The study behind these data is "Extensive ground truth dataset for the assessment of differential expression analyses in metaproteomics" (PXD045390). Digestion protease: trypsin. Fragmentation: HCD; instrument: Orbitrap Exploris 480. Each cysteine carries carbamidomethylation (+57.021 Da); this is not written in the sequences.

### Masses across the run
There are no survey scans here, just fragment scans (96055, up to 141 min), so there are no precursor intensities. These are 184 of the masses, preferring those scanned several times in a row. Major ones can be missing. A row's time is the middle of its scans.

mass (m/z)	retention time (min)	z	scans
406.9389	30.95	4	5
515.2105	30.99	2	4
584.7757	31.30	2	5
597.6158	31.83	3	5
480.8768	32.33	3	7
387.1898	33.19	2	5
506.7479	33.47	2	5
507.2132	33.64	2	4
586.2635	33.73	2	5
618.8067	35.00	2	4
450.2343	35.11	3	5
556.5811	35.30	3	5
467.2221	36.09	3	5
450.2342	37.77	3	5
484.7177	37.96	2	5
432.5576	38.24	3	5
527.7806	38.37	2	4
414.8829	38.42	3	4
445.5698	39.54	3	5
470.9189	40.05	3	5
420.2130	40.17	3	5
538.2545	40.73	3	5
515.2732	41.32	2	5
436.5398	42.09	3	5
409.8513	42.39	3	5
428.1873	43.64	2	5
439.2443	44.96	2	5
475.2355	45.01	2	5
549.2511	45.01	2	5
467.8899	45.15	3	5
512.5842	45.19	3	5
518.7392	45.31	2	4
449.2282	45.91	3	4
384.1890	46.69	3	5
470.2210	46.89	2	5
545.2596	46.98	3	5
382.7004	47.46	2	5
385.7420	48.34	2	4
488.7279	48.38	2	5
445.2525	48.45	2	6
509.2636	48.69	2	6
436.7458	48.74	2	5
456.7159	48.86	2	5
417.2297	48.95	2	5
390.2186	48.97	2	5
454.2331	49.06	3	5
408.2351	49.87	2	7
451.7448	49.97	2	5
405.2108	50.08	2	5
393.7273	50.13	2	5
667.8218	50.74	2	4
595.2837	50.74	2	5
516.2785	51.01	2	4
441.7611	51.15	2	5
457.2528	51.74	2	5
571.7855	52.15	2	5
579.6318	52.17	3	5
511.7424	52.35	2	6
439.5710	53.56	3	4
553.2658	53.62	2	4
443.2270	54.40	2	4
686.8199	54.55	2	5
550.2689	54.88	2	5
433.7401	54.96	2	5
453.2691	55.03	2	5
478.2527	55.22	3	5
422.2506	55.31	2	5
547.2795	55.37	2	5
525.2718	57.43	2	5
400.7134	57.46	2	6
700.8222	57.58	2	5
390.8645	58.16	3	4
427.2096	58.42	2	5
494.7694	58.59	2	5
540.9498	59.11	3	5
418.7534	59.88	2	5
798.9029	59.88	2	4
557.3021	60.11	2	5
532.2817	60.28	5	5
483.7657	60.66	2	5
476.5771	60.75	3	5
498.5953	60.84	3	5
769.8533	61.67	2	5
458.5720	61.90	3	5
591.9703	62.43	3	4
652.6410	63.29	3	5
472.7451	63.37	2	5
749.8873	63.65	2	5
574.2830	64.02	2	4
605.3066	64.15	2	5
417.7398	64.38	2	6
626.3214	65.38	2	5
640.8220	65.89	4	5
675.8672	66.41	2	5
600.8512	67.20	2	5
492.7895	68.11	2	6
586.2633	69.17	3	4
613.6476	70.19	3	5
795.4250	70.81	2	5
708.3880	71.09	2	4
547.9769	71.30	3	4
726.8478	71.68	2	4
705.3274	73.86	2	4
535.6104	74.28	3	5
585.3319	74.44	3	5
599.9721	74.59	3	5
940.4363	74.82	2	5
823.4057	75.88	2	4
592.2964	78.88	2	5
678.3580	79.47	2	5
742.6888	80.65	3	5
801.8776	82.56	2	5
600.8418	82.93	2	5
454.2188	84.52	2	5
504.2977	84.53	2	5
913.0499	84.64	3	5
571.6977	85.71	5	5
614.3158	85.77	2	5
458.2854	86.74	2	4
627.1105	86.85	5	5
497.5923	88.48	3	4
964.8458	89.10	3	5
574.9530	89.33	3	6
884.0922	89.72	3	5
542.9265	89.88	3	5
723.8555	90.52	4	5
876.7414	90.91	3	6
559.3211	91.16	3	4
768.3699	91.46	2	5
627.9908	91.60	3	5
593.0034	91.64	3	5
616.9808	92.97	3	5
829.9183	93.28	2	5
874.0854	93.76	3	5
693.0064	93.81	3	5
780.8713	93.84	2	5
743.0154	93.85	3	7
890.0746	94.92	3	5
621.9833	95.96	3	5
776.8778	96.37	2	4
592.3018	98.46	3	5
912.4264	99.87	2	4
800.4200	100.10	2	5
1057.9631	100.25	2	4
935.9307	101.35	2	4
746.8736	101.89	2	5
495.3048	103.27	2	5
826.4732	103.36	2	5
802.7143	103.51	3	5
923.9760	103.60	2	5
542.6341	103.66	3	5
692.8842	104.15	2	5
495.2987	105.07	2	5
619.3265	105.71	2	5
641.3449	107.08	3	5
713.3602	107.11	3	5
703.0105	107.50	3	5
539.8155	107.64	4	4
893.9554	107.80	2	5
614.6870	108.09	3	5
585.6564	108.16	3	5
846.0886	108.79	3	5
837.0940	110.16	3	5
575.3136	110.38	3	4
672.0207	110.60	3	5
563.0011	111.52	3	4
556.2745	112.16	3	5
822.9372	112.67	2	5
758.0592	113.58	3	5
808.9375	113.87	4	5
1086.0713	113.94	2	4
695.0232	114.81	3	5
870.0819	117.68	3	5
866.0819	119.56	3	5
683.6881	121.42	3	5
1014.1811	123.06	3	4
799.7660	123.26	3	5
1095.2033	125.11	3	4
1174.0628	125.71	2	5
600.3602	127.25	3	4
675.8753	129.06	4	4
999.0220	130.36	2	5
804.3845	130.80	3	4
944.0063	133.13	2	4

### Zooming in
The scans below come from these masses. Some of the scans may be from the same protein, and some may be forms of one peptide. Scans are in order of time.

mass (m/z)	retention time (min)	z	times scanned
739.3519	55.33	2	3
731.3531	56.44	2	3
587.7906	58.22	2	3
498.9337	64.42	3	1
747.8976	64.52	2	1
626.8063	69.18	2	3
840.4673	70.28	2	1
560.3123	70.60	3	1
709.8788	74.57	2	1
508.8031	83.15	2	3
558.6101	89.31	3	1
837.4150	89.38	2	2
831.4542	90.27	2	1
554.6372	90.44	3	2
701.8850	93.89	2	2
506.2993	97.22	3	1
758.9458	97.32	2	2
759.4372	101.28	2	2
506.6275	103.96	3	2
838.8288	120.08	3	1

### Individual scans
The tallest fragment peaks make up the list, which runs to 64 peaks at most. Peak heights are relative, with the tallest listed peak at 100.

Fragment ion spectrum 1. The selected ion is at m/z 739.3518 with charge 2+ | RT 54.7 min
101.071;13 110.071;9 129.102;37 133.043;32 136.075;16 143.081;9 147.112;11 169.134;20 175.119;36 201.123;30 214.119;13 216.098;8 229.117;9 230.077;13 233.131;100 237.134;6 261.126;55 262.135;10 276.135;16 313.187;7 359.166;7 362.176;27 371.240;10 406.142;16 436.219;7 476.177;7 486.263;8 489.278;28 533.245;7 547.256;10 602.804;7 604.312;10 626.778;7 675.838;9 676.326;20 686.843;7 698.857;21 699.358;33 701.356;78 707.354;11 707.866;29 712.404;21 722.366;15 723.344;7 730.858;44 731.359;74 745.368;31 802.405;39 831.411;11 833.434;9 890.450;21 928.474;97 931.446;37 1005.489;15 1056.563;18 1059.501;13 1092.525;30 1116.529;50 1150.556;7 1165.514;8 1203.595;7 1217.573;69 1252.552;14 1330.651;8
Likeliest peptide: M(ox)ITGQETPDGGSIR 99%
Protein: Energy-dependent translational throttle protein EttA (ettA, Q1ME07, Rhizobium johnstonii)
Marked peaks: y1 +R 175.119, y5 489.278, y6 +D 604.312, y7 +P 701.356, y8 +T 802.405, y9 +E 931.446, y10 +Q 1059.501, y11 +G 1116.529, y12 +T 1217.573, y13 +I 1330.651, b2 +M(ox)I 261.126, b3 +T 362.176, b5 +GQ 547.256, a2 233.131, precursor-CH4SO++ 707.354, int(DGG) 230.077, imm(Q) 101.071

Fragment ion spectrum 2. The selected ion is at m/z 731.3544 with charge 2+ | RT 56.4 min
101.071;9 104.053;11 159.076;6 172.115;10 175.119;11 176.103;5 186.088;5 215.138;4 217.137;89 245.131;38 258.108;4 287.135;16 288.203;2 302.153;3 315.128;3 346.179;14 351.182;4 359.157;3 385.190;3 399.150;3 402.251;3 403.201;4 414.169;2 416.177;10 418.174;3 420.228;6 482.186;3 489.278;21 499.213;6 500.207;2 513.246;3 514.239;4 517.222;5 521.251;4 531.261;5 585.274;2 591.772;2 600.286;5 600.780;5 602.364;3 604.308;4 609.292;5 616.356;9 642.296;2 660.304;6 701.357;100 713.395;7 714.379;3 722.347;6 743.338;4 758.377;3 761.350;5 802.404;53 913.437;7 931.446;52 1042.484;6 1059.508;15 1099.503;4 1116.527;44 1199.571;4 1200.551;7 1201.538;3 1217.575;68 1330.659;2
Relative to scan 1, this peptide measures about 15.99 Da lighter. Recurring here: scan 1's y6, y7, y8, y9, y10, y11, y12 and y13. Shifted by that mass: scan 1's b2 to 245.131, b3 to 346.179, b5 to 531.261.
Likeliest peptide: MITGQETPDGGSIR 99%
Protein: Energy-dependent translational throttle protein EttA (ettA, Q1ME07, Rhizobium johnstonii)
Marked peaks: y1 +R 175.119, y2 +I 288.203, y5 +GGS 489.278, y6 +D 604.308, y7 +P 701.357, y7++ 351.182, y8 +T 802.404, y9 +E 931.446, y10 +Q 1059.508, y11 +G 1116.527, y12 +T 1217.575, y12++ 609.292, y13 +I 1330.659, b2 +MI 245.131, b3 +T 346.179, b4 +G 403.201, b5 +Q 531.261, b6 +E 660.304, b7 +T 761.350, y9-H2O 913.437, y10-NH3 1042.484, y10-H2O++ 521.251, y11-NH3 1099.503, y12-H2O 1199.571, y12-NH3 1200.551, y12-H2O++ 600.286, y12-NH3++ 600.780, b4-H2O 385.190, b5-H2O 513.246, b6-H2O 642.296, b7-H2O 743.338, a2 217.137, precursor-H2O++ 722.347, int(TG) 159.076, int(GQ) 186.088, int(IT) 215.138, int(QE) 258.108, int(TGQ) 287.135, int(GQE) 315.128, int(QET) 359.157, int(TGQE) 416.177, imm(Q) 101.071, imm(M) 104.053

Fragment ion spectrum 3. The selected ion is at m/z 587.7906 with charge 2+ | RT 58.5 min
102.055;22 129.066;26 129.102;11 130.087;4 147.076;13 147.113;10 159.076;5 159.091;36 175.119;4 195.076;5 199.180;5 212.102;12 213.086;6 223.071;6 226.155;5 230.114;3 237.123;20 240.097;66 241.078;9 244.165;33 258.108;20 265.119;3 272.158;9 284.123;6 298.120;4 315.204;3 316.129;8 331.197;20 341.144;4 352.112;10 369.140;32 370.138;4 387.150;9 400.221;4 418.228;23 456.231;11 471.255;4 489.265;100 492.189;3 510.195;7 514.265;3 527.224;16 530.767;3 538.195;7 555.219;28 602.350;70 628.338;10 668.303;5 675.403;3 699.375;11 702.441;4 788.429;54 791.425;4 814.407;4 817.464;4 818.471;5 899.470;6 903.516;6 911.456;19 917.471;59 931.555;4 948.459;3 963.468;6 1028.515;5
Likeliest peptide: EQEWIASSPK 99%
Protein: Energy-dependent translational throttle protein EttA (ettA, Q1ME07, Rhizobium johnstonii)
Marked peaks: y1 +K 147.113, y2 +P 244.165, y3 +S 331.197, y4 +S 418.228, y5 +A 489.265, y6 +I 602.350, y7 +W 788.429, y8 +E 917.471, b2 +EQ 258.108, b3 +E 387.150, y1-H2O 129.102, y1-NH3 130.087, y2-H2O 226.155, y4-H2O 400.221, y5-H2O 471.255, y9-H2O++ 514.265, b2-H2O 240.097, b3-H2O 369.140, b4-H2O 555.219, b5-H2O 668.303, a1 102.055, a2 230.114, int(AS) 159.076, int(IAS) 272.158, int(EW-H2O) 298.120, int(EW) 316.129, imm(W) 159.091

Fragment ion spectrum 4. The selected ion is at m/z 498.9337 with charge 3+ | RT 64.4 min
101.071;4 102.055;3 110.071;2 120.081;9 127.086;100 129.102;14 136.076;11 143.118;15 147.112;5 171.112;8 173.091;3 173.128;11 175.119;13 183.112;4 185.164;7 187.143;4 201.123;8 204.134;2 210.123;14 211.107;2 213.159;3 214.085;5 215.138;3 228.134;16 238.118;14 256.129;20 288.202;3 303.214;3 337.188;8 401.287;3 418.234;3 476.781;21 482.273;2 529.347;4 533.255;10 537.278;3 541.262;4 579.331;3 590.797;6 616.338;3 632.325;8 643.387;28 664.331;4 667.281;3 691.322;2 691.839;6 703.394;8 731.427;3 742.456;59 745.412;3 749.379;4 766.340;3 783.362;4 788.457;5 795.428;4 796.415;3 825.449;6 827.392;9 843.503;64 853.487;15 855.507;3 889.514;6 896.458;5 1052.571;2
Likeliest peptide: IKSYEQLVDAAEK via the M+1 peak 80%
Protein: Energy-dependent translational throttle protein EttA (ettA, Q1ME07, Rhizobium johnstonii), if the peptide is right
Marked peaks: y1 +K 147.112, y4 +AAE 418.234, y5 +D 533.255, y6 +V 632.325, y7 +L 745.412, b6 749.379, y1-H2O 129.102, imm(Q) 101.071, imm(E) 102.055, imm(Y) 136.076

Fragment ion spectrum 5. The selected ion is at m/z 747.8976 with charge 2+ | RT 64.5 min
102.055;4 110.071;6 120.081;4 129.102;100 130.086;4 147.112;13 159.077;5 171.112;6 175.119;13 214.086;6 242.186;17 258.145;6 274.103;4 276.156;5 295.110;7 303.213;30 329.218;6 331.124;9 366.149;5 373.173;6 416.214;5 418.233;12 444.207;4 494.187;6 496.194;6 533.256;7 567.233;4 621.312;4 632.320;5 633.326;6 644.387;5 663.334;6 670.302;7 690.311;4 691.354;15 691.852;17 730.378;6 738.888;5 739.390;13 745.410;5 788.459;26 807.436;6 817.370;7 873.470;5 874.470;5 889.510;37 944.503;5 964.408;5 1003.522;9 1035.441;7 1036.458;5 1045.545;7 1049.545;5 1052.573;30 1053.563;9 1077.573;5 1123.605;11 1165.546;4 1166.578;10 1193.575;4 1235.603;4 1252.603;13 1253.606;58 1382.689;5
Likeliest peptide: IKSYEQLVDAAEK via the M+1 peak 99%
Protein: Energy-dependent translational throttle protein EttA (ettA, Q1ME07, Rhizobium johnstonii)
Marked peaks: y1 +K 147.112, y2 +E 276.156, y4 +AA 418.233, y5 +D 533.256, y6 +V 632.320, y7 +L 745.410, y8 +Q 873.470, y11 +SYE 1252.603, b2 +IK 242.186, b3 +S 329.218, y1-H2O 129.102, y1-NH3 130.086, y2-H2O 258.145, b8-NH3 944.503, precursor-NH3++ 738.888, imm(E) 102.055, y6 13C 633.326, precursor-NH3++ 13C 739.390, y8 13C 874.470, y11 13C 1253.606

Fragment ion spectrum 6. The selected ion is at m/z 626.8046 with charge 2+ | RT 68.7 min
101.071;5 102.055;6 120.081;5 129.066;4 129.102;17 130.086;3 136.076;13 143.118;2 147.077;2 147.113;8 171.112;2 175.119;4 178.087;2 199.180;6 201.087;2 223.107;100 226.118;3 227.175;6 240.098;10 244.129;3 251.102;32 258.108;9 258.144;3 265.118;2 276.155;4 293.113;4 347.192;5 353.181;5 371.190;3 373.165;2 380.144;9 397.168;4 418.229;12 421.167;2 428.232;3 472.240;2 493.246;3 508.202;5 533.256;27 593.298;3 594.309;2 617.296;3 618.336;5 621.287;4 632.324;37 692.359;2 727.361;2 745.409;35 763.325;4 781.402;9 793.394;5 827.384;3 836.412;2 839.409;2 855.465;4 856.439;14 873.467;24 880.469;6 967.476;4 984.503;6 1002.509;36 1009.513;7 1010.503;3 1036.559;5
Likeliest peptide: SYEQLVDAAEK 99%
Protein: Energy-dependent translational throttle protein EttA (ettA, Q1ME07, Rhizobium johnstonii)
Marked peaks: y1 +K 147.113, y2 +E 276.155, y3 +A 347.192, y4 +A 418.229, y5 +D 533.256, y6 +V 632.324, y7 +L 745.409, y8 +Q 873.467, y9 +E 1002.509, b2 +SY 251.102, b3 +E 380.144, b4 +Q 508.202, b5 +L 621.287, y1-H2O 129.102, y1-NH3 130.086, y2-H2O 258.144, y8-NH3 856.439, y8-H2O++ 428.232, y9-H2O 984.503, y9-NH3++ 493.246, a2 223.107, int(AE) 201.087, int(EQ-H2O) 240.098, int(EQ) 258.108, int(YE-CO) 265.118, int(YE) 293.113, int(EQL-H2O) 353.181, int(EQL) 371.190, imm(Q) 101.071, imm(E) 102.055, imm(Y) 136.076
Apparently also in the isolation window: DKEVYGICLR/2 at m/z 626.82, with y1 175.119, b2 244.129, b4 472.240, y5 618.336, y6 781.402, y7 880.469, y8 1009.513

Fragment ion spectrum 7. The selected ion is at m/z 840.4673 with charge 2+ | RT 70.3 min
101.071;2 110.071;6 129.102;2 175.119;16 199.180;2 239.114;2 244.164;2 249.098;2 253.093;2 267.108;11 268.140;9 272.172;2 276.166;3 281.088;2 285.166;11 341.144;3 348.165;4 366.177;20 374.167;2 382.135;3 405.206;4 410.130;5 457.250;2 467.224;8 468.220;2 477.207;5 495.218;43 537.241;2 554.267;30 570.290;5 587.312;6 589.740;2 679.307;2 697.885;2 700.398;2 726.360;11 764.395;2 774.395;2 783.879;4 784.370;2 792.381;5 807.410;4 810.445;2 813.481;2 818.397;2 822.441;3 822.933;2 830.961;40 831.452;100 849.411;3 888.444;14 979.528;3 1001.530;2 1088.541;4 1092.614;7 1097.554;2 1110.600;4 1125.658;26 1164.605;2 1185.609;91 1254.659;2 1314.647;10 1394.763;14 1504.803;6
Likeliest peptide: QRPGDAQIIIPVSER via the M+1 peak 90%
Protein: Energy-dependent translational throttle protein EttA (ettA, Q1ME07, Rhizobium johnstonii)
Marked peaks: y1 +R 175.119, y5 587.312, y6 +I 700.398, y7 +I 813.481, y10 +AQI 1125.658, y13 +PGD 1394.763, y13++ 697.885, b2 +QR 285.166, b5 +PGD 554.267, b9 979.528, b10 +I 1092.614, b14 1504.803, y3-NH3 374.167, y5-NH3 570.290, b2-NH3 268.140, b5-NH3 537.241, b8-NH3 849.411, a1 101.071, precursor-H2O++ 830.961, precursor-NH3++ 831.452, int(PGDA) 341.144

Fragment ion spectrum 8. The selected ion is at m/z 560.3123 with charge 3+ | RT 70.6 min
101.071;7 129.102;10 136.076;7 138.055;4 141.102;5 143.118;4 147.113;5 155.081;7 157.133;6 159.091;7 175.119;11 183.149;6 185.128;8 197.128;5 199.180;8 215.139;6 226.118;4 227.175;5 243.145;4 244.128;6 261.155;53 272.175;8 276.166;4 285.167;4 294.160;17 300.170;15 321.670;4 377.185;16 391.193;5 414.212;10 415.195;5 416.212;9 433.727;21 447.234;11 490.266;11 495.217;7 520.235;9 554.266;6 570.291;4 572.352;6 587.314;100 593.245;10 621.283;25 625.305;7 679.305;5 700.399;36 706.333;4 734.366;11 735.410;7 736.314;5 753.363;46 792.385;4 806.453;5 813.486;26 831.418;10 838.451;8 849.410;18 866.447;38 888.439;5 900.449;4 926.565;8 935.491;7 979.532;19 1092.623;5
Likeliest peptide: QRPGDAQIIIPVSER 99%
Protein: Energy-dependent translational throttle protein EttA (ettA, Q1ME07, Rhizobium johnstonii)
Marked peaks: y1 +R 175.119, y3 +SE 391.193, y4 +V 490.266, y5 +P 587.314, y5++ 294.160, y6 +I 700.399, y7 +I 813.486, y8 +I 926.565, b2 +QR 285.167, b5 +PGD 554.266, b6 +A 625.305, b7 +Q 753.363, b7++ 377.185, b8 +I 866.447, b8++ 433.727, b9 +I 979.532, b10 +I 1092.623, y5-NH3 570.291, a1 101.071, a8 838.451, int(PG) 155.081, int(PV) 197.128, int(II-CO) 199.180, int(II) 227.175
Apparently also in the isolation window: IDHEPSLGPLTDETR/3 at m/z 560.61, with y2 276.166, b4 495.217, y4 520.235, y5 621.283, b6 679.305, y6 734.366, b7 792.385, y7 831.418, b8 849.410, y8 888.439

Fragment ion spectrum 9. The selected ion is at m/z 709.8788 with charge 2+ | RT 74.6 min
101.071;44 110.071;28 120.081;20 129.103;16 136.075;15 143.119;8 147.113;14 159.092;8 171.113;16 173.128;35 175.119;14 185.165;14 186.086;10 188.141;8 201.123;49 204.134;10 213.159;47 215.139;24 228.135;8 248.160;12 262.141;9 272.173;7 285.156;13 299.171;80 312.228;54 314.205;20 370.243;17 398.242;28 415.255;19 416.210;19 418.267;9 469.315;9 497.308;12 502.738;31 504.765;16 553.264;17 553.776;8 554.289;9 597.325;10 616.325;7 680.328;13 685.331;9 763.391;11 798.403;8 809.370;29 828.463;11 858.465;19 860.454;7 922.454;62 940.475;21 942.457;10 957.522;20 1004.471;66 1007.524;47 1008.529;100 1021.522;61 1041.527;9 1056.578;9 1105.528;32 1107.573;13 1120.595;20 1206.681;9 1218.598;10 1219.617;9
Likeliest peptide: LGQVVIEM(ox)DGITK 99%
Protein: Energy-dependent translational throttle protein EttA (ettA, Q1ME07, Rhizobium johnstonii)
Marked peaks: y1 +K 147.113, y2 +T 248.160, y4 +GI 418.267, y6 +M(ox)D 680.328, y7 +E 809.370, y8 +I 922.454, y9 +V 1021.522, y10 +V 1120.595, b2 +LG 171.113, b3 +Q 299.171, b4 +V 398.242, b5 +V 497.308, y1-H2O 129.103, y6-CH4SO 616.325, y9-CH4SO 957.522, a2 143.119, a4 370.243, a5 469.315, int(GQV) 285.156, int(VVI) 312.228, imm(Q) 101.071
Apparently also in the isolation window: SLITPEM(ox)QAAVDK/2 at m/z 709.86, with b2 201.123, y2 262.141, b3 314.205, b4 415.255, y9 1004.471, y11 1218.598

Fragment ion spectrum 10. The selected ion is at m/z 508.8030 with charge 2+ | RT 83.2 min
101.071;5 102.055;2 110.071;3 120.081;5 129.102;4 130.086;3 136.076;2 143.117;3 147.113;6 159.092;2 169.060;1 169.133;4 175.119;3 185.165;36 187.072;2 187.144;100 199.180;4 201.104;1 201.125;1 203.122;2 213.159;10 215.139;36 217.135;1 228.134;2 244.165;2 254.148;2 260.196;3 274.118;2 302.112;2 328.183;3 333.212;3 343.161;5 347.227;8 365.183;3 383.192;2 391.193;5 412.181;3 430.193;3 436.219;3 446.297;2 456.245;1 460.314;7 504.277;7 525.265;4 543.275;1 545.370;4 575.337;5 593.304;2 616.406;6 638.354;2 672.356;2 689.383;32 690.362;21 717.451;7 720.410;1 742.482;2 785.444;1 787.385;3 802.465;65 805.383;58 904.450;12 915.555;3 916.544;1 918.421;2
Likeliest peptide: TLINDLSIK 99%
Protein: Energy-dependent translational throttle protein EttA (ettA, Q1ME07, Rhizobium johnstonii)
Marked peaks: y1 +K 147.113, y2 +I 260.196, y3 +S 347.227, y4 +L 460.314, y5 +D 575.337, y6 +N 689.383, y7 +I 802.465, y8 +L 915.555, b2 +TL 215.139, y1-H2O 129.102, y1-NH3 130.086, y6-NH3 672.356, y7-NH3 785.444, a2 187.144, int(LS) 201.125, int(IN) 228.134, int(IND) 343.161, int(NDLS) 430.193, int(LIND) 456.245
Apparently also in the isolation window: IVDWLSER/2 at m/z 509.27, with y1 175.119, b2 213.159, b3 328.183, y3 391.193, y4 504.277, y6 805.383, y7 904.450

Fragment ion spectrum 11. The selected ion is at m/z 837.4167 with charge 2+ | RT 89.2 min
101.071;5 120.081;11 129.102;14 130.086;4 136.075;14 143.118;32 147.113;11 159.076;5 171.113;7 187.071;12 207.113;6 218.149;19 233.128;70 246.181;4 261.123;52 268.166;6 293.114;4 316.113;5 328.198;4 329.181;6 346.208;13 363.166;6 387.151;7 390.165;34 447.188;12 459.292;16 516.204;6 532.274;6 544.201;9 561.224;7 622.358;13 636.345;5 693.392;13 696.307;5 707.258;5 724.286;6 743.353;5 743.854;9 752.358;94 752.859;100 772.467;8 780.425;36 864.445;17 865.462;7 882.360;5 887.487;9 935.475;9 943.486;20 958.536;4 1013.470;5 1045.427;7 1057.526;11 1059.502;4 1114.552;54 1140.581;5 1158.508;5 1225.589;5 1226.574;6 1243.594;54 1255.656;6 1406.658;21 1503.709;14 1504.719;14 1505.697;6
Likeliest peptide: GIPYEGNYSAYLQAK 99%
Protein: Energy-dependent translational throttle protein EttA (ettA, Q1ME07, Rhizobium johnstonii)
Marked peaks: y1 +K 147.113, y2 +A 218.149, y3 +Q 346.208, y4 +L 459.292, y5 +Y 622.358, y6 +A 693.392, y7 +S 780.425, y8 +Y 943.486, y9 +N 1057.526, y10 +G 1114.552, y11 +E 1243.594, y12 +Y 1406.658, y13 +P 1503.709, y13++ 752.358, b2 +GI 171.113, b3 +P 268.166, y1-H2O 129.102, y1-NH3 130.086, y3-H2O 328.198, y3-NH3 329.181, y11-H2O 1225.589, y11-NH3 1226.574, y13-H2O++ 743.353, a2 143.118, int(SA) 159.076, int(EG) 187.071, int(PY-CO) 233.128, int(PY) 261.123, int(YE) 293.114, int(PYE) 390.165, int(PYEG) 447.188, imm(Q) 101.071, imm(Y) 136.075, y13++ 13C 752.859, y13 13C 1504.719

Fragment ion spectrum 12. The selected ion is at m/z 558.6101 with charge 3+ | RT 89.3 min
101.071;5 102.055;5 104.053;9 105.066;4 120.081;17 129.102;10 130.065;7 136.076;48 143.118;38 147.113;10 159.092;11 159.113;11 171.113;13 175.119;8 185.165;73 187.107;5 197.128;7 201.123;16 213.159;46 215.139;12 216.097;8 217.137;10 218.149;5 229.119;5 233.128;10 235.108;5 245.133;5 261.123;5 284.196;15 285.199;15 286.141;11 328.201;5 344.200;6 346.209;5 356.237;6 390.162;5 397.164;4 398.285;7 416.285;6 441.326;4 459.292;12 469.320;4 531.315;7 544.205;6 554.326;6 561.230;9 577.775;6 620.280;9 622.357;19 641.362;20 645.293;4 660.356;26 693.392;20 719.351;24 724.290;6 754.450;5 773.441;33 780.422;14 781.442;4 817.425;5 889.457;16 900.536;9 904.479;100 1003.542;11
Same neutral mass as scan 11, in a different charge state and at about the same time. Recurring here: that scan's b2, y1, y2, y3, y4, y5, y6 and y7.
Likeliest peptide: GIPYEGNYSAYLQAK 99%
Protein: Energy-dependent translational throttle protein EttA (ettA, Q1ME07, Rhizobium johnstonii)
Marked peaks: y1 +K 147.113, y2 +A 218.149, y3 +Q 346.209, y4 +L 459.292, y5 +Y 622.357, y6 +A 693.392, y7 +S 780.422, b2 +GI 171.113, y1-H2O 129.102, y2-NH3 201.123, a2 143.118, int(PYEGN) 561.230, int(PYEGNY) 724.290, imm(Q) 101.071, imm(E) 102.055, imm(Y) 136.076
Apparently also in the isolation window: LVMIEDGVLK/2 at m/z 558.82, with b2 213.159, b3 344.200, y4 416.285, y5 531.315, y6 660.356, y7 773.441, y8 904.479, y9 1003.542

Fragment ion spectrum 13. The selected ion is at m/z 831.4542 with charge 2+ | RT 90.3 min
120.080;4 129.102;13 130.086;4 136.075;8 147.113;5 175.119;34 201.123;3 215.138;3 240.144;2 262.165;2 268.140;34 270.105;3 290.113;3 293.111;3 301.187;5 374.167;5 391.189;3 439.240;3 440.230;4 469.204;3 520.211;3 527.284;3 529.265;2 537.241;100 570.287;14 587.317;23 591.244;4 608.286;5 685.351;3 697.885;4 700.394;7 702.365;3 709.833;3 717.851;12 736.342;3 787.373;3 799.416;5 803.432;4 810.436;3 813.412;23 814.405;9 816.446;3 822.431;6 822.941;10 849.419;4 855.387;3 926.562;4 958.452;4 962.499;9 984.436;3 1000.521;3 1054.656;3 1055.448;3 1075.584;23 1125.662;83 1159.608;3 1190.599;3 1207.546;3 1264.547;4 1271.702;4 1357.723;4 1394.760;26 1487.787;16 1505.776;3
Compared with scan 8, this peptide measures about 17.02 Da lighter. The peaks in common include that scan's y1, y3, y5, y6 and y8. Moved by the same mass: that scan's b2 to 268.140, b5 to 537.241, b6 to 608.286, b7 to 736.342, b8 to 849.419.
Likeliest peptide: (pyro)-QRPGDAQIIIPVSER 99%
Protein: Energy-dependent translational throttle protein EttA (ettA, Q1ME07, Rhizobium johnstonii)
Marked peaks: y1 +R 175.119, y3 +SE 391.189, y5 +PV 587.317, y6 +I 700.394, y8 +II 926.562, y10 +AQ 1125.662, y13 +PGD 1394.760, y13++ 697.885, b2 +(pyro)-QR 268.140, b5 +PGD 537.241, b6 +A 608.286, b7 +Q 736.342, b8 +I 849.419, b9 +I 962.499, b10 +I 1075.584, b12 +PV 1271.702, b14 +SE 1487.787, y3-NH3 374.167, y5-NH3 570.287, b5-NH3 520.211, b6-NH3 591.244, a2 240.144, precursor-H2O++ 822.431, precursor-NH3++ 822.941, int(PGD) 270.105, int(PGDAQ) 469.204

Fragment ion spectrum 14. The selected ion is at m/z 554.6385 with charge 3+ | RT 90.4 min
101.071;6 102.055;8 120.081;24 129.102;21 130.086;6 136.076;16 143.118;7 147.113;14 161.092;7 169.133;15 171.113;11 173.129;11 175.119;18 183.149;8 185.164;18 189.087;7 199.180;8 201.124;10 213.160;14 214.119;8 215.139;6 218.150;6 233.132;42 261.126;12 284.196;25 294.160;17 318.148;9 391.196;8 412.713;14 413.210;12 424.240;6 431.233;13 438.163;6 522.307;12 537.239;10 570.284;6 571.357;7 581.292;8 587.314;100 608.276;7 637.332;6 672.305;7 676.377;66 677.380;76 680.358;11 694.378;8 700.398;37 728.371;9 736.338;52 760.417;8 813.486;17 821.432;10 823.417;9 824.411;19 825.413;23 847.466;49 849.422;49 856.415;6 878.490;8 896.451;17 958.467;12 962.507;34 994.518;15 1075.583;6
The same neutral mass as scan 13, in a different charge state and at about the same time. The peaks in common include that scan's b7, b8, b9, b10, y1, y3, y5 and y6.
Likeliest peptide: (pyro)-QRPGDAQIIIPVSER 99%
Protein: Energy-dependent translational throttle protein EttA (ettA, Q1ME07, Rhizobium johnstonii)
Marked peaks: y1 +R 175.119, y3 +SE 391.196, y5 +PV 587.314, y5++ 294.160, y6 +I 700.398, y7 +I 813.486, b5 537.239, b6 +A 608.276, b7 +Q 736.338, b8 +I 849.422, b9 +I 962.507, b10 +I 1075.583, y5-NH3 570.284, a8 821.432, imm(Q) 101.071, imm(E) 102.055
Apparently also in the isolation window: IGIM(ox)PGSIFR/2 at m/z 553.80, with b2 171.113, b3 284.196, b4 431.233, y4 522.307, y6 676.377, y7 823.417

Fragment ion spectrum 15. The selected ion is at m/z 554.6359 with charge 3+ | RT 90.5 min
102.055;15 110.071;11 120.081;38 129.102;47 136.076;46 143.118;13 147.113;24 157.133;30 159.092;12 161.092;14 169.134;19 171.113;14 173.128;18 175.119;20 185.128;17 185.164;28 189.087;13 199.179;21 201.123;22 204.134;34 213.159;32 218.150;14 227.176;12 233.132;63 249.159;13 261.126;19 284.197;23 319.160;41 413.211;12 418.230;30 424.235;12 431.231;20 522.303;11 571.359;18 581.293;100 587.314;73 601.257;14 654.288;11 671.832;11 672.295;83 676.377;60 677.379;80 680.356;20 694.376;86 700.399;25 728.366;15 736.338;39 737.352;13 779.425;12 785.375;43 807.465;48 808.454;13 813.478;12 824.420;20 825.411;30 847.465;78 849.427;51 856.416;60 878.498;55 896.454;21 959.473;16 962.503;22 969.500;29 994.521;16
The same precursor as scan 14 and at about the same time. Shared peaks include scan 14's b7, b8, b9, y1, y5, y6 and y7.
Likeliest peptide: (pyro)-QRPGDAQIIIPVSER 90%
Protein: Energy-dependent translational throttle protein EttA (ettA, Q1ME07, Rhizobium johnstonii)
Marked peaks: y1 +R 175.119, y5 587.314, y6 +I 700.399, y7 +I 813.478, b7 736.338, b8 +I 849.427, b9 +I 962.503, imm(E) 102.055
Apparently also in the isolation window: DKQGGDAIALLYVDGK/3 at m/z 554.96, with y1 147.113, y2 204.134, y3 319.160, y4 418.230, y5 581.293, b6 601.257, b7 672.295, y6 694.376, b8 785.375, y7 807.465, b9 856.416, y8 878.498, b10 969.500

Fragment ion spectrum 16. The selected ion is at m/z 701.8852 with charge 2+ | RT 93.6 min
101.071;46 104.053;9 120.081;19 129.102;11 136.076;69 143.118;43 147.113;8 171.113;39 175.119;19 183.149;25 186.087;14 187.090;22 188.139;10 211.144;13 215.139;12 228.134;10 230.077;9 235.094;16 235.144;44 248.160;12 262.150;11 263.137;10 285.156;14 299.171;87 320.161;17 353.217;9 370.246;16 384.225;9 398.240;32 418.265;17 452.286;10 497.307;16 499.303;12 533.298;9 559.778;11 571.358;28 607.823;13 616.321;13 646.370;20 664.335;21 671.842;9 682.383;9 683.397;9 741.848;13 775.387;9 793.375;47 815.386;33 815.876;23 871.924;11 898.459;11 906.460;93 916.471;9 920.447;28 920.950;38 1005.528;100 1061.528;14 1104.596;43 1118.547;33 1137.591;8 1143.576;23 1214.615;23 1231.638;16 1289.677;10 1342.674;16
Compared with scan 9, this peptide measures about 15.99 Da lighter. The peaks in common include that scan's b2, b3, b4, b5, y1, y2 and y4. Moved by the same mass: that scan's y6 to 664.335, y7 to 793.375, y8 to 906.460, y9 to 1005.528, y10 to 1104.596.
Likeliest peptide: LGQVVIEMDGITK 99%
Protein: Energy-dependent translational throttle protein EttA (ettA, Q1ME07, Rhizobium johnstonii)
Marked peaks: y1 +K 147.113, y2 +T 248.160, y4 +GI 418.265, y5 +D 533.298, y6 +M 664.335, y7 +E 793.375, y8 +I 906.460, y9 +V 1005.528, y10 +V 1104.596, y12 +GQ 1289.677, b2 +LG 171.113, b3 +Q 299.171, b4 +V 398.240, b5 +V 497.307, y1-H2O 129.102, y11-H2O++ 607.823, b11-H2O 1137.591, a2 143.118, a4 370.246, int(GQ) 186.087, int(IT) 215.139, int(QV) 228.134, int(GQV) 285.156, int(GQVV) 384.225, imm(Q) 101.071, imm(M) 104.053

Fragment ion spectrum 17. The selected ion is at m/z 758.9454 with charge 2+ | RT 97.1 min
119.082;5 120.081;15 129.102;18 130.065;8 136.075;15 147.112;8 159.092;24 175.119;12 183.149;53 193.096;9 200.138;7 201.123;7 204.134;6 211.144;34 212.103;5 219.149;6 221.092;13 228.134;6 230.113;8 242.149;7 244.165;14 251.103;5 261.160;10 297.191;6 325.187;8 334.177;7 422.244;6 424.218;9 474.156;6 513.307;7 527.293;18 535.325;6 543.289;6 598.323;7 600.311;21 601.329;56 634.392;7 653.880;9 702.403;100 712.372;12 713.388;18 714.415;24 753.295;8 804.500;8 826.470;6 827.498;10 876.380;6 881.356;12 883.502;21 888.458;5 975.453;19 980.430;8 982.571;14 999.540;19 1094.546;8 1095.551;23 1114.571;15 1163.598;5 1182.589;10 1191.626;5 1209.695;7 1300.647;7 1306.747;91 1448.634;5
Likeliest peptide: LPPGGIVGIIGPNGAGK 99%
Protein: Energy-dependent translational throttle protein EttA (ettA, Q1ME07, Rhizobium johnstonii)
Marked peaks: y1 +K 147.112, y2 +G 204.134, y6 543.289, y7 +G 600.311, y8 +I 713.388, y9 +I 826.470, y10 +G 883.502, y11 +V 982.571, y14 +GGI 1209.695, y15 +P 1306.747, y15++ 653.880, y16++ +P 702.403, b2 +LP 211.144, b5 +PGG 422.244, b6 +I 535.325, b7 +V 634.392, b9 +GI 804.500, y1-H2O 129.102, a2 183.149, int(PN) 212.103, int(GGI) 228.134, int(PGGI) 325.187
Apparently also in the isolation window: AKQDM(ox)NATVWDGDIIPLSER/3 at m/z 759.04, with y1 175.119, b2 200.138, y5 601.329, y6 714.415, y7 827.498, b9 975.453, y9 999.540, y10 1114.571, y11 1300.647

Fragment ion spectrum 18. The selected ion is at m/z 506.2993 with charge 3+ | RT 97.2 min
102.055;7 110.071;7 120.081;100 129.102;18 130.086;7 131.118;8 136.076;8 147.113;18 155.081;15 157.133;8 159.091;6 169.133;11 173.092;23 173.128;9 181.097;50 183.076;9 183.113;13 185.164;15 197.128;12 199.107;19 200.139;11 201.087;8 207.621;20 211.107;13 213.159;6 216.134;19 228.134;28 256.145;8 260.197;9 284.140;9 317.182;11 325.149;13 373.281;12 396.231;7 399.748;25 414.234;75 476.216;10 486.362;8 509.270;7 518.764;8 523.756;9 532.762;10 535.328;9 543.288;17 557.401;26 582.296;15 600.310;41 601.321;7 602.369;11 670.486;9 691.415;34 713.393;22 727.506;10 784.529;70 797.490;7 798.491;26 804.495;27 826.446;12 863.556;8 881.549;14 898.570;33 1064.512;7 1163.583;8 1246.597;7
The same neutral mass as scan 17, at another charge and at about the same time. Recurring here: that scan's b6, b9, y1, y6, y7 and y8.
Likeliest peptide: LPPGGIVGIIGPNGAGK 90%
Protein: Energy-dependent translational throttle protein EttA (ettA, Q1ME07, Rhizobium johnstonii)
Marked peaks: y1 +K 147.113, y6 543.288, y7 +G 600.310, y8 +I 713.393, b6 535.328, b8 +VG 691.415, b9 +I 804.495, y1-H2O 129.102, y1-NH3 130.086
Apparently also in the isolation window: LNGGLAILLK/2 at m/z 506.33, with b2 228.134, y2 260.197, y3 373.281, y4 486.362, y5 557.401, y6 670.486, y7 727.506, y8 784.529, y9 898.570

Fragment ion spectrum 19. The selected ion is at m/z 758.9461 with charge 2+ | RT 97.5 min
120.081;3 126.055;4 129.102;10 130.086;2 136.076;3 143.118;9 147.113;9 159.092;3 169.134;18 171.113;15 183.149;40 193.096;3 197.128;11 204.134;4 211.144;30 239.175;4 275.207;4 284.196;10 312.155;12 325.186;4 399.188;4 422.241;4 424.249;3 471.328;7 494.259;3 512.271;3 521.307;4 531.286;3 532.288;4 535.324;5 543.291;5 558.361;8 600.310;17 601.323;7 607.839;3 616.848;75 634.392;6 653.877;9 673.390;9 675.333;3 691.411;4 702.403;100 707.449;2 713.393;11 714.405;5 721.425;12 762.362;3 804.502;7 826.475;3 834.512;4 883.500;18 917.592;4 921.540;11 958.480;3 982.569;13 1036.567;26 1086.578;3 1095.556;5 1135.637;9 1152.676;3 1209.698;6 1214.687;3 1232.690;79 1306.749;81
The same precursor as scan 17 and at about the same time. Recurring here: scan 17's y8, y9, y10, y11, y14, y15, y15++ and y16++.
Likeliest peptide: LPPGGIVGIIGPNGAGK 99%
Protein: Energy-dependent translational throttle protein EttA (ettA, Q1ME07, Rhizobium johnstonii)
Marked peaks: y1 +K 147.113, y2 +G 204.134, y6 543.291, y7 +G 600.310, y8 +I 713.393, y9 +I 826.475, y10 +G 883.500, y11 +V 982.569, y13 +GI 1152.676, y14 +G 1209.698, y15 +P 1306.749, y15++ 653.877, y16++ +P 702.403, b2 +LP 211.144, b5 +PGG 422.241, b6 +I 535.324, b7 +V 634.392, b8 +G 691.411, b9 +I 804.502, y1-H2O 129.102, y1-NH3 130.086, y13-NH3 1135.637, a2 183.149, int(GI-CO) 143.118, int(GI) 171.113, int(GII) 284.196, int(PGGI) 325.186, int(PPGGIV) 521.307

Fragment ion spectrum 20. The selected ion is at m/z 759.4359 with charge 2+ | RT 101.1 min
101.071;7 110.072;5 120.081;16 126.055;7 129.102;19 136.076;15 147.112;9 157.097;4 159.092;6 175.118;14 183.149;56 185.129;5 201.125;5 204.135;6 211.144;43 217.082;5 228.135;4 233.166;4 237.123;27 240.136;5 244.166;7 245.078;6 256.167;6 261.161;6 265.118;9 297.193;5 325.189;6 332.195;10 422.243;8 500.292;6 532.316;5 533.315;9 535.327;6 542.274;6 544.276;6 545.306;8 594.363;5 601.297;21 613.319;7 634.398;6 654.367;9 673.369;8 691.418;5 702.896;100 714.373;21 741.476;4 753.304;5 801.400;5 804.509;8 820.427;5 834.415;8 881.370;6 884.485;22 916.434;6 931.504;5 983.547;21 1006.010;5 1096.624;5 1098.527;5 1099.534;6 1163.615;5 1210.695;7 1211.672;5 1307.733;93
Compared with scan 19, this peptide measures about 0.98 Da heavier. Recurring here: that scan's b2, b5, b6, b7, b8, b9, y1 and y2. Shifted by that mass: scan 19's y6 to 544.276, y7 to 601.297, y8 to 714.373, y10 to 884.485, y11 to 983.547.
Likeliest peptide: LPPGGIVGIIGPN(deam)GAGK 95%
Protein: Energy-dependent translational throttle protein EttA (ettA, Q1ME07, Rhizobium johnstonii)
Marked peaks: y1 +K 147.112, y2 +G 204.135, y4 +GA 332.195, y6 +PN(deam) 544.276, y7 +G 601.297, y8 +I 714.373, y10 +GI 884.485, y11 +V 983.547, y12 +I 1096.624, y14 +GG 1210.695, y15 +P 1307.733, y15++ 654.367, y16++ +P 702.896, b2 +LP 211.144, b5 +PGG 422.243, b6 +I 535.327, b7 +V 634.398, b8 +G 691.418, b9 +I 804.509, y1-H2O 129.102, a2 183.149, int(VG) 157.097, int(GGI) 228.135, int(PGGI) 325.189

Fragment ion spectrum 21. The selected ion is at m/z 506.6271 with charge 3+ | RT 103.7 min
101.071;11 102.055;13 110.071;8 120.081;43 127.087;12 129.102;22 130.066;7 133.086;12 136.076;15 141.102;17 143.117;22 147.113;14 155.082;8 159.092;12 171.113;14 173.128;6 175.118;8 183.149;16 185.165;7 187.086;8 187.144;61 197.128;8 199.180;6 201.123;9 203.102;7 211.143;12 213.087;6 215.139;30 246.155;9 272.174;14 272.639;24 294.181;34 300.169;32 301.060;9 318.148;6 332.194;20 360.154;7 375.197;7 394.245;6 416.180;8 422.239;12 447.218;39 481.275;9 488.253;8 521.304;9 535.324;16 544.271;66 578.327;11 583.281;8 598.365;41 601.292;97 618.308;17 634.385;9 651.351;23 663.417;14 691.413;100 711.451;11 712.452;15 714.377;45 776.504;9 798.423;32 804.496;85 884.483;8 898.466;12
The same neutral mass as scan 20, in a different charge state, but 3 min later. The peaks in common include scan 20's b8, b9, y1, y4, y6, y7, y8 and y10.
Likeliest peptide: LPPGGIVGIIGPN(deam)GAGK 98%
Protein: Energy-dependent translational throttle protein EttA (ettA, Q1ME07, Rhizobium johnstonii)
Marked peaks: y1 +K 147.113, y4 +GAG 332.194, y5 +N(deam) 447.218, y6 +P 544.271, y6++ 272.639, y7 +G 601.292, y8 +I 714.377, y10 +GI 884.483, b2 +LP 211.143, b5 +PGG 422.239, b6 +I 535.324, b7 +V 634.385, b8 +G 691.413, b9 +I 804.496, y1-H2O 129.102, a2 183.149, a5 394.245, a8 663.417, a9 776.504, int(PG-CO) 127.087, int(GI-CO) 143.117, int(PG) 155.082, int(GI) 171.113, int(PN(deam)) 213.087, int(PGGIVG) 481.275, int(PPGGIV) 521.304

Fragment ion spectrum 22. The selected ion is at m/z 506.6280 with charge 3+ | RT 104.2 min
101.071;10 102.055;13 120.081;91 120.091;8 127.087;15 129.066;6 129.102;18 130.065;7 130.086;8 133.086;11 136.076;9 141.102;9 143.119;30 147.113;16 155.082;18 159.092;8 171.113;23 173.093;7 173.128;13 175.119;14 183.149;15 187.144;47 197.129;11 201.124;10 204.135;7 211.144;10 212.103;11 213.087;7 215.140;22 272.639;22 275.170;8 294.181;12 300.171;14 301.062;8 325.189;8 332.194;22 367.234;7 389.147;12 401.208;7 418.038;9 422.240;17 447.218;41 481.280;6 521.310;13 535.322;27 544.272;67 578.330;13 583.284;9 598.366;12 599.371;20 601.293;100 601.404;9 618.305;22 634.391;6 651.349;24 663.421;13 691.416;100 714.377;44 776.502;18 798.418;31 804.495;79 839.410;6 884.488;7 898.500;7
The same precursor as scan 21 and at about the same time. Shared peaks include that scan's y1, y4, y5, y6, y6++, y7, y8 and y10.
Likeliest peptide: LPPGGIVGIIGPN(deam)GAGK 98%
Protein: Energy-dependent translational throttle protein EttA (ettA, Q1ME07, Rhizobium johnstonii)
Marked peaks: y1 +K 147.113, y2 +G 204.135, y3 +A 275.170, y4 +G 332.194, y5 +N(deam) 447.218, y6 +P 544.272, y6++ 272.639, y7 +G 601.293, y8 +I 714.377, y10 +GI 884.488, b2 +LP 211.144, b5 +PGG 422.240, b6 +I 535.322, b7 +V 634.391, b8 +G 691.416, b9 +I 804.495, y1-H2O 129.102, y1-NH3 130.086, a2 183.149, a8 663.421, a9 776.502, int(GA-CO) 101.071, int(PG-CO) 127.087, int(GA) 129.066, int(GI-CO) 143.119, int(PG) 155.082, int(GI) 171.113, int(PGG) 212.103, int(PN(deam)) 213.087, int(PGGI) 325.189, int(PGGIVG) 481.280, int(PPGGIV) 521.310

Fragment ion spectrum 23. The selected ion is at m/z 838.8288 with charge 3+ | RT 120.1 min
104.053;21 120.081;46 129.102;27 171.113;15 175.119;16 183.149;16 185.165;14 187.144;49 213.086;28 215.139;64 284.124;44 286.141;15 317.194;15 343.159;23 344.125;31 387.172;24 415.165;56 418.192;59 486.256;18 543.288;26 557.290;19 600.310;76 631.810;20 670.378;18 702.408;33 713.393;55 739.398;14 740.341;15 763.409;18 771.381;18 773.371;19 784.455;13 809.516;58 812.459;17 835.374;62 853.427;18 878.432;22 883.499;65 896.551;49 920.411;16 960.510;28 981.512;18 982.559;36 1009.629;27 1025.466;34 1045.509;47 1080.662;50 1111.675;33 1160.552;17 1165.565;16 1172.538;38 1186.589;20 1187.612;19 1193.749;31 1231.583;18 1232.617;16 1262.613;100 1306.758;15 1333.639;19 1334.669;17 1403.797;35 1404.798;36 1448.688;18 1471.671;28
Against scan 19, this peptide measures about 997.59 Da heavier. Recurring here: that scan's y6, y7, y8, y10, y11, y15 and y16++.
Likeliest peptide: TLINDLSIKLPPGGIVGIIGPNGAGK 90%
Protein: Energy-dependent translational throttle protein EttA (ettA, Q1ME07, Rhizobium johnstonii)
Marked peaks: y6 543.288, y7 +G 600.310, y8 +I 713.393, y10 +GI 883.499, y11 +V 982.559, y15 1306.758, y16 +P 1403.797, y16++ 702.408, b2 +TL 215.139, b5 +IND 557.290, b6 +L 670.378, b10 1111.675, y1-H2O 129.102, b7-H2O 739.398, a2 187.144, int(IND) 343.159, y16 13C 1404.798
Apparently also in the isolation window: DRNPDAALGDFIADPLPPM(ox)DFGR/3 at m/z 839.39, with y1 175.119, y7 835.374, b10 1025.466, y9 1045.509, b11 1172.538, y11 1231.583, b14 1471.671

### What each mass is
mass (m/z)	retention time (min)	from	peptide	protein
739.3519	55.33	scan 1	M(ox)ITGQETPDGGSIR	ettA
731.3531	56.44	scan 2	MITGQETPDGGSIR	ettA
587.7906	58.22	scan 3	EQEWIASSPK	ettA
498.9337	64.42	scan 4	IKSYEQLVDAAEK via the M+1 peak (uncertain)	ettA, if the peptide is right
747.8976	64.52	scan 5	IKSYEQLVDAAEK via the M+1 peak	ettA
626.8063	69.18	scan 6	SYEQLVDAAEK	ettA
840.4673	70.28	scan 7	QRPGDAQIIIPVSER via the M+1 peak	ettA
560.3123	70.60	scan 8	QRPGDAQIIIPVSER	ettA
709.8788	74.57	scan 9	LGQVVIEM(ox)DGITK	ettA
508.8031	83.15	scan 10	TLINDLSIK	ettA
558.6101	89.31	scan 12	GIPYEGNYSAYLQAK	ettA
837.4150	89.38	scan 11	GIPYEGNYSAYLQAK	ettA
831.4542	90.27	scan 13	(pyro)-QRPGDAQIIIPVSER	ettA
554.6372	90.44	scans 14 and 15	(pyro)-QRPGDAQIIIPVSER	ettA
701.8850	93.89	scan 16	LGQVVIEMDGITK	ettA
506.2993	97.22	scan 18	LPPGGIVGIIGPNGAGK	ettA
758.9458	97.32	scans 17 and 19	LPPGGIVGIIGPNGAGK	ettA
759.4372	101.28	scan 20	LPPGGIVGIIGPN(deam)GAGK	ettA
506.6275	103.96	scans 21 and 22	LPPGGIVGIIGPN(deam)GAGK	ettA
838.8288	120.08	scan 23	TLINDLSIKLPPGGIVGIIGPNGAGK	ettA

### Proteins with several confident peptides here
- Scans 1, 2, 3, 5, 6, 7, 8, 9, 10, 11, 12, 13, 14, 15, 16, 17, 18, 19, 20, 21, 22 and 23: 10 peptides of Energy-dependent translational throttle protein EttA (ettA, Q1ME07, Rhizobium johnstonii). These scans cover residues 231-245, 266-275, 285-325, 331-356 and 362-375 of its 549 residues. Scan 4 may belong here too.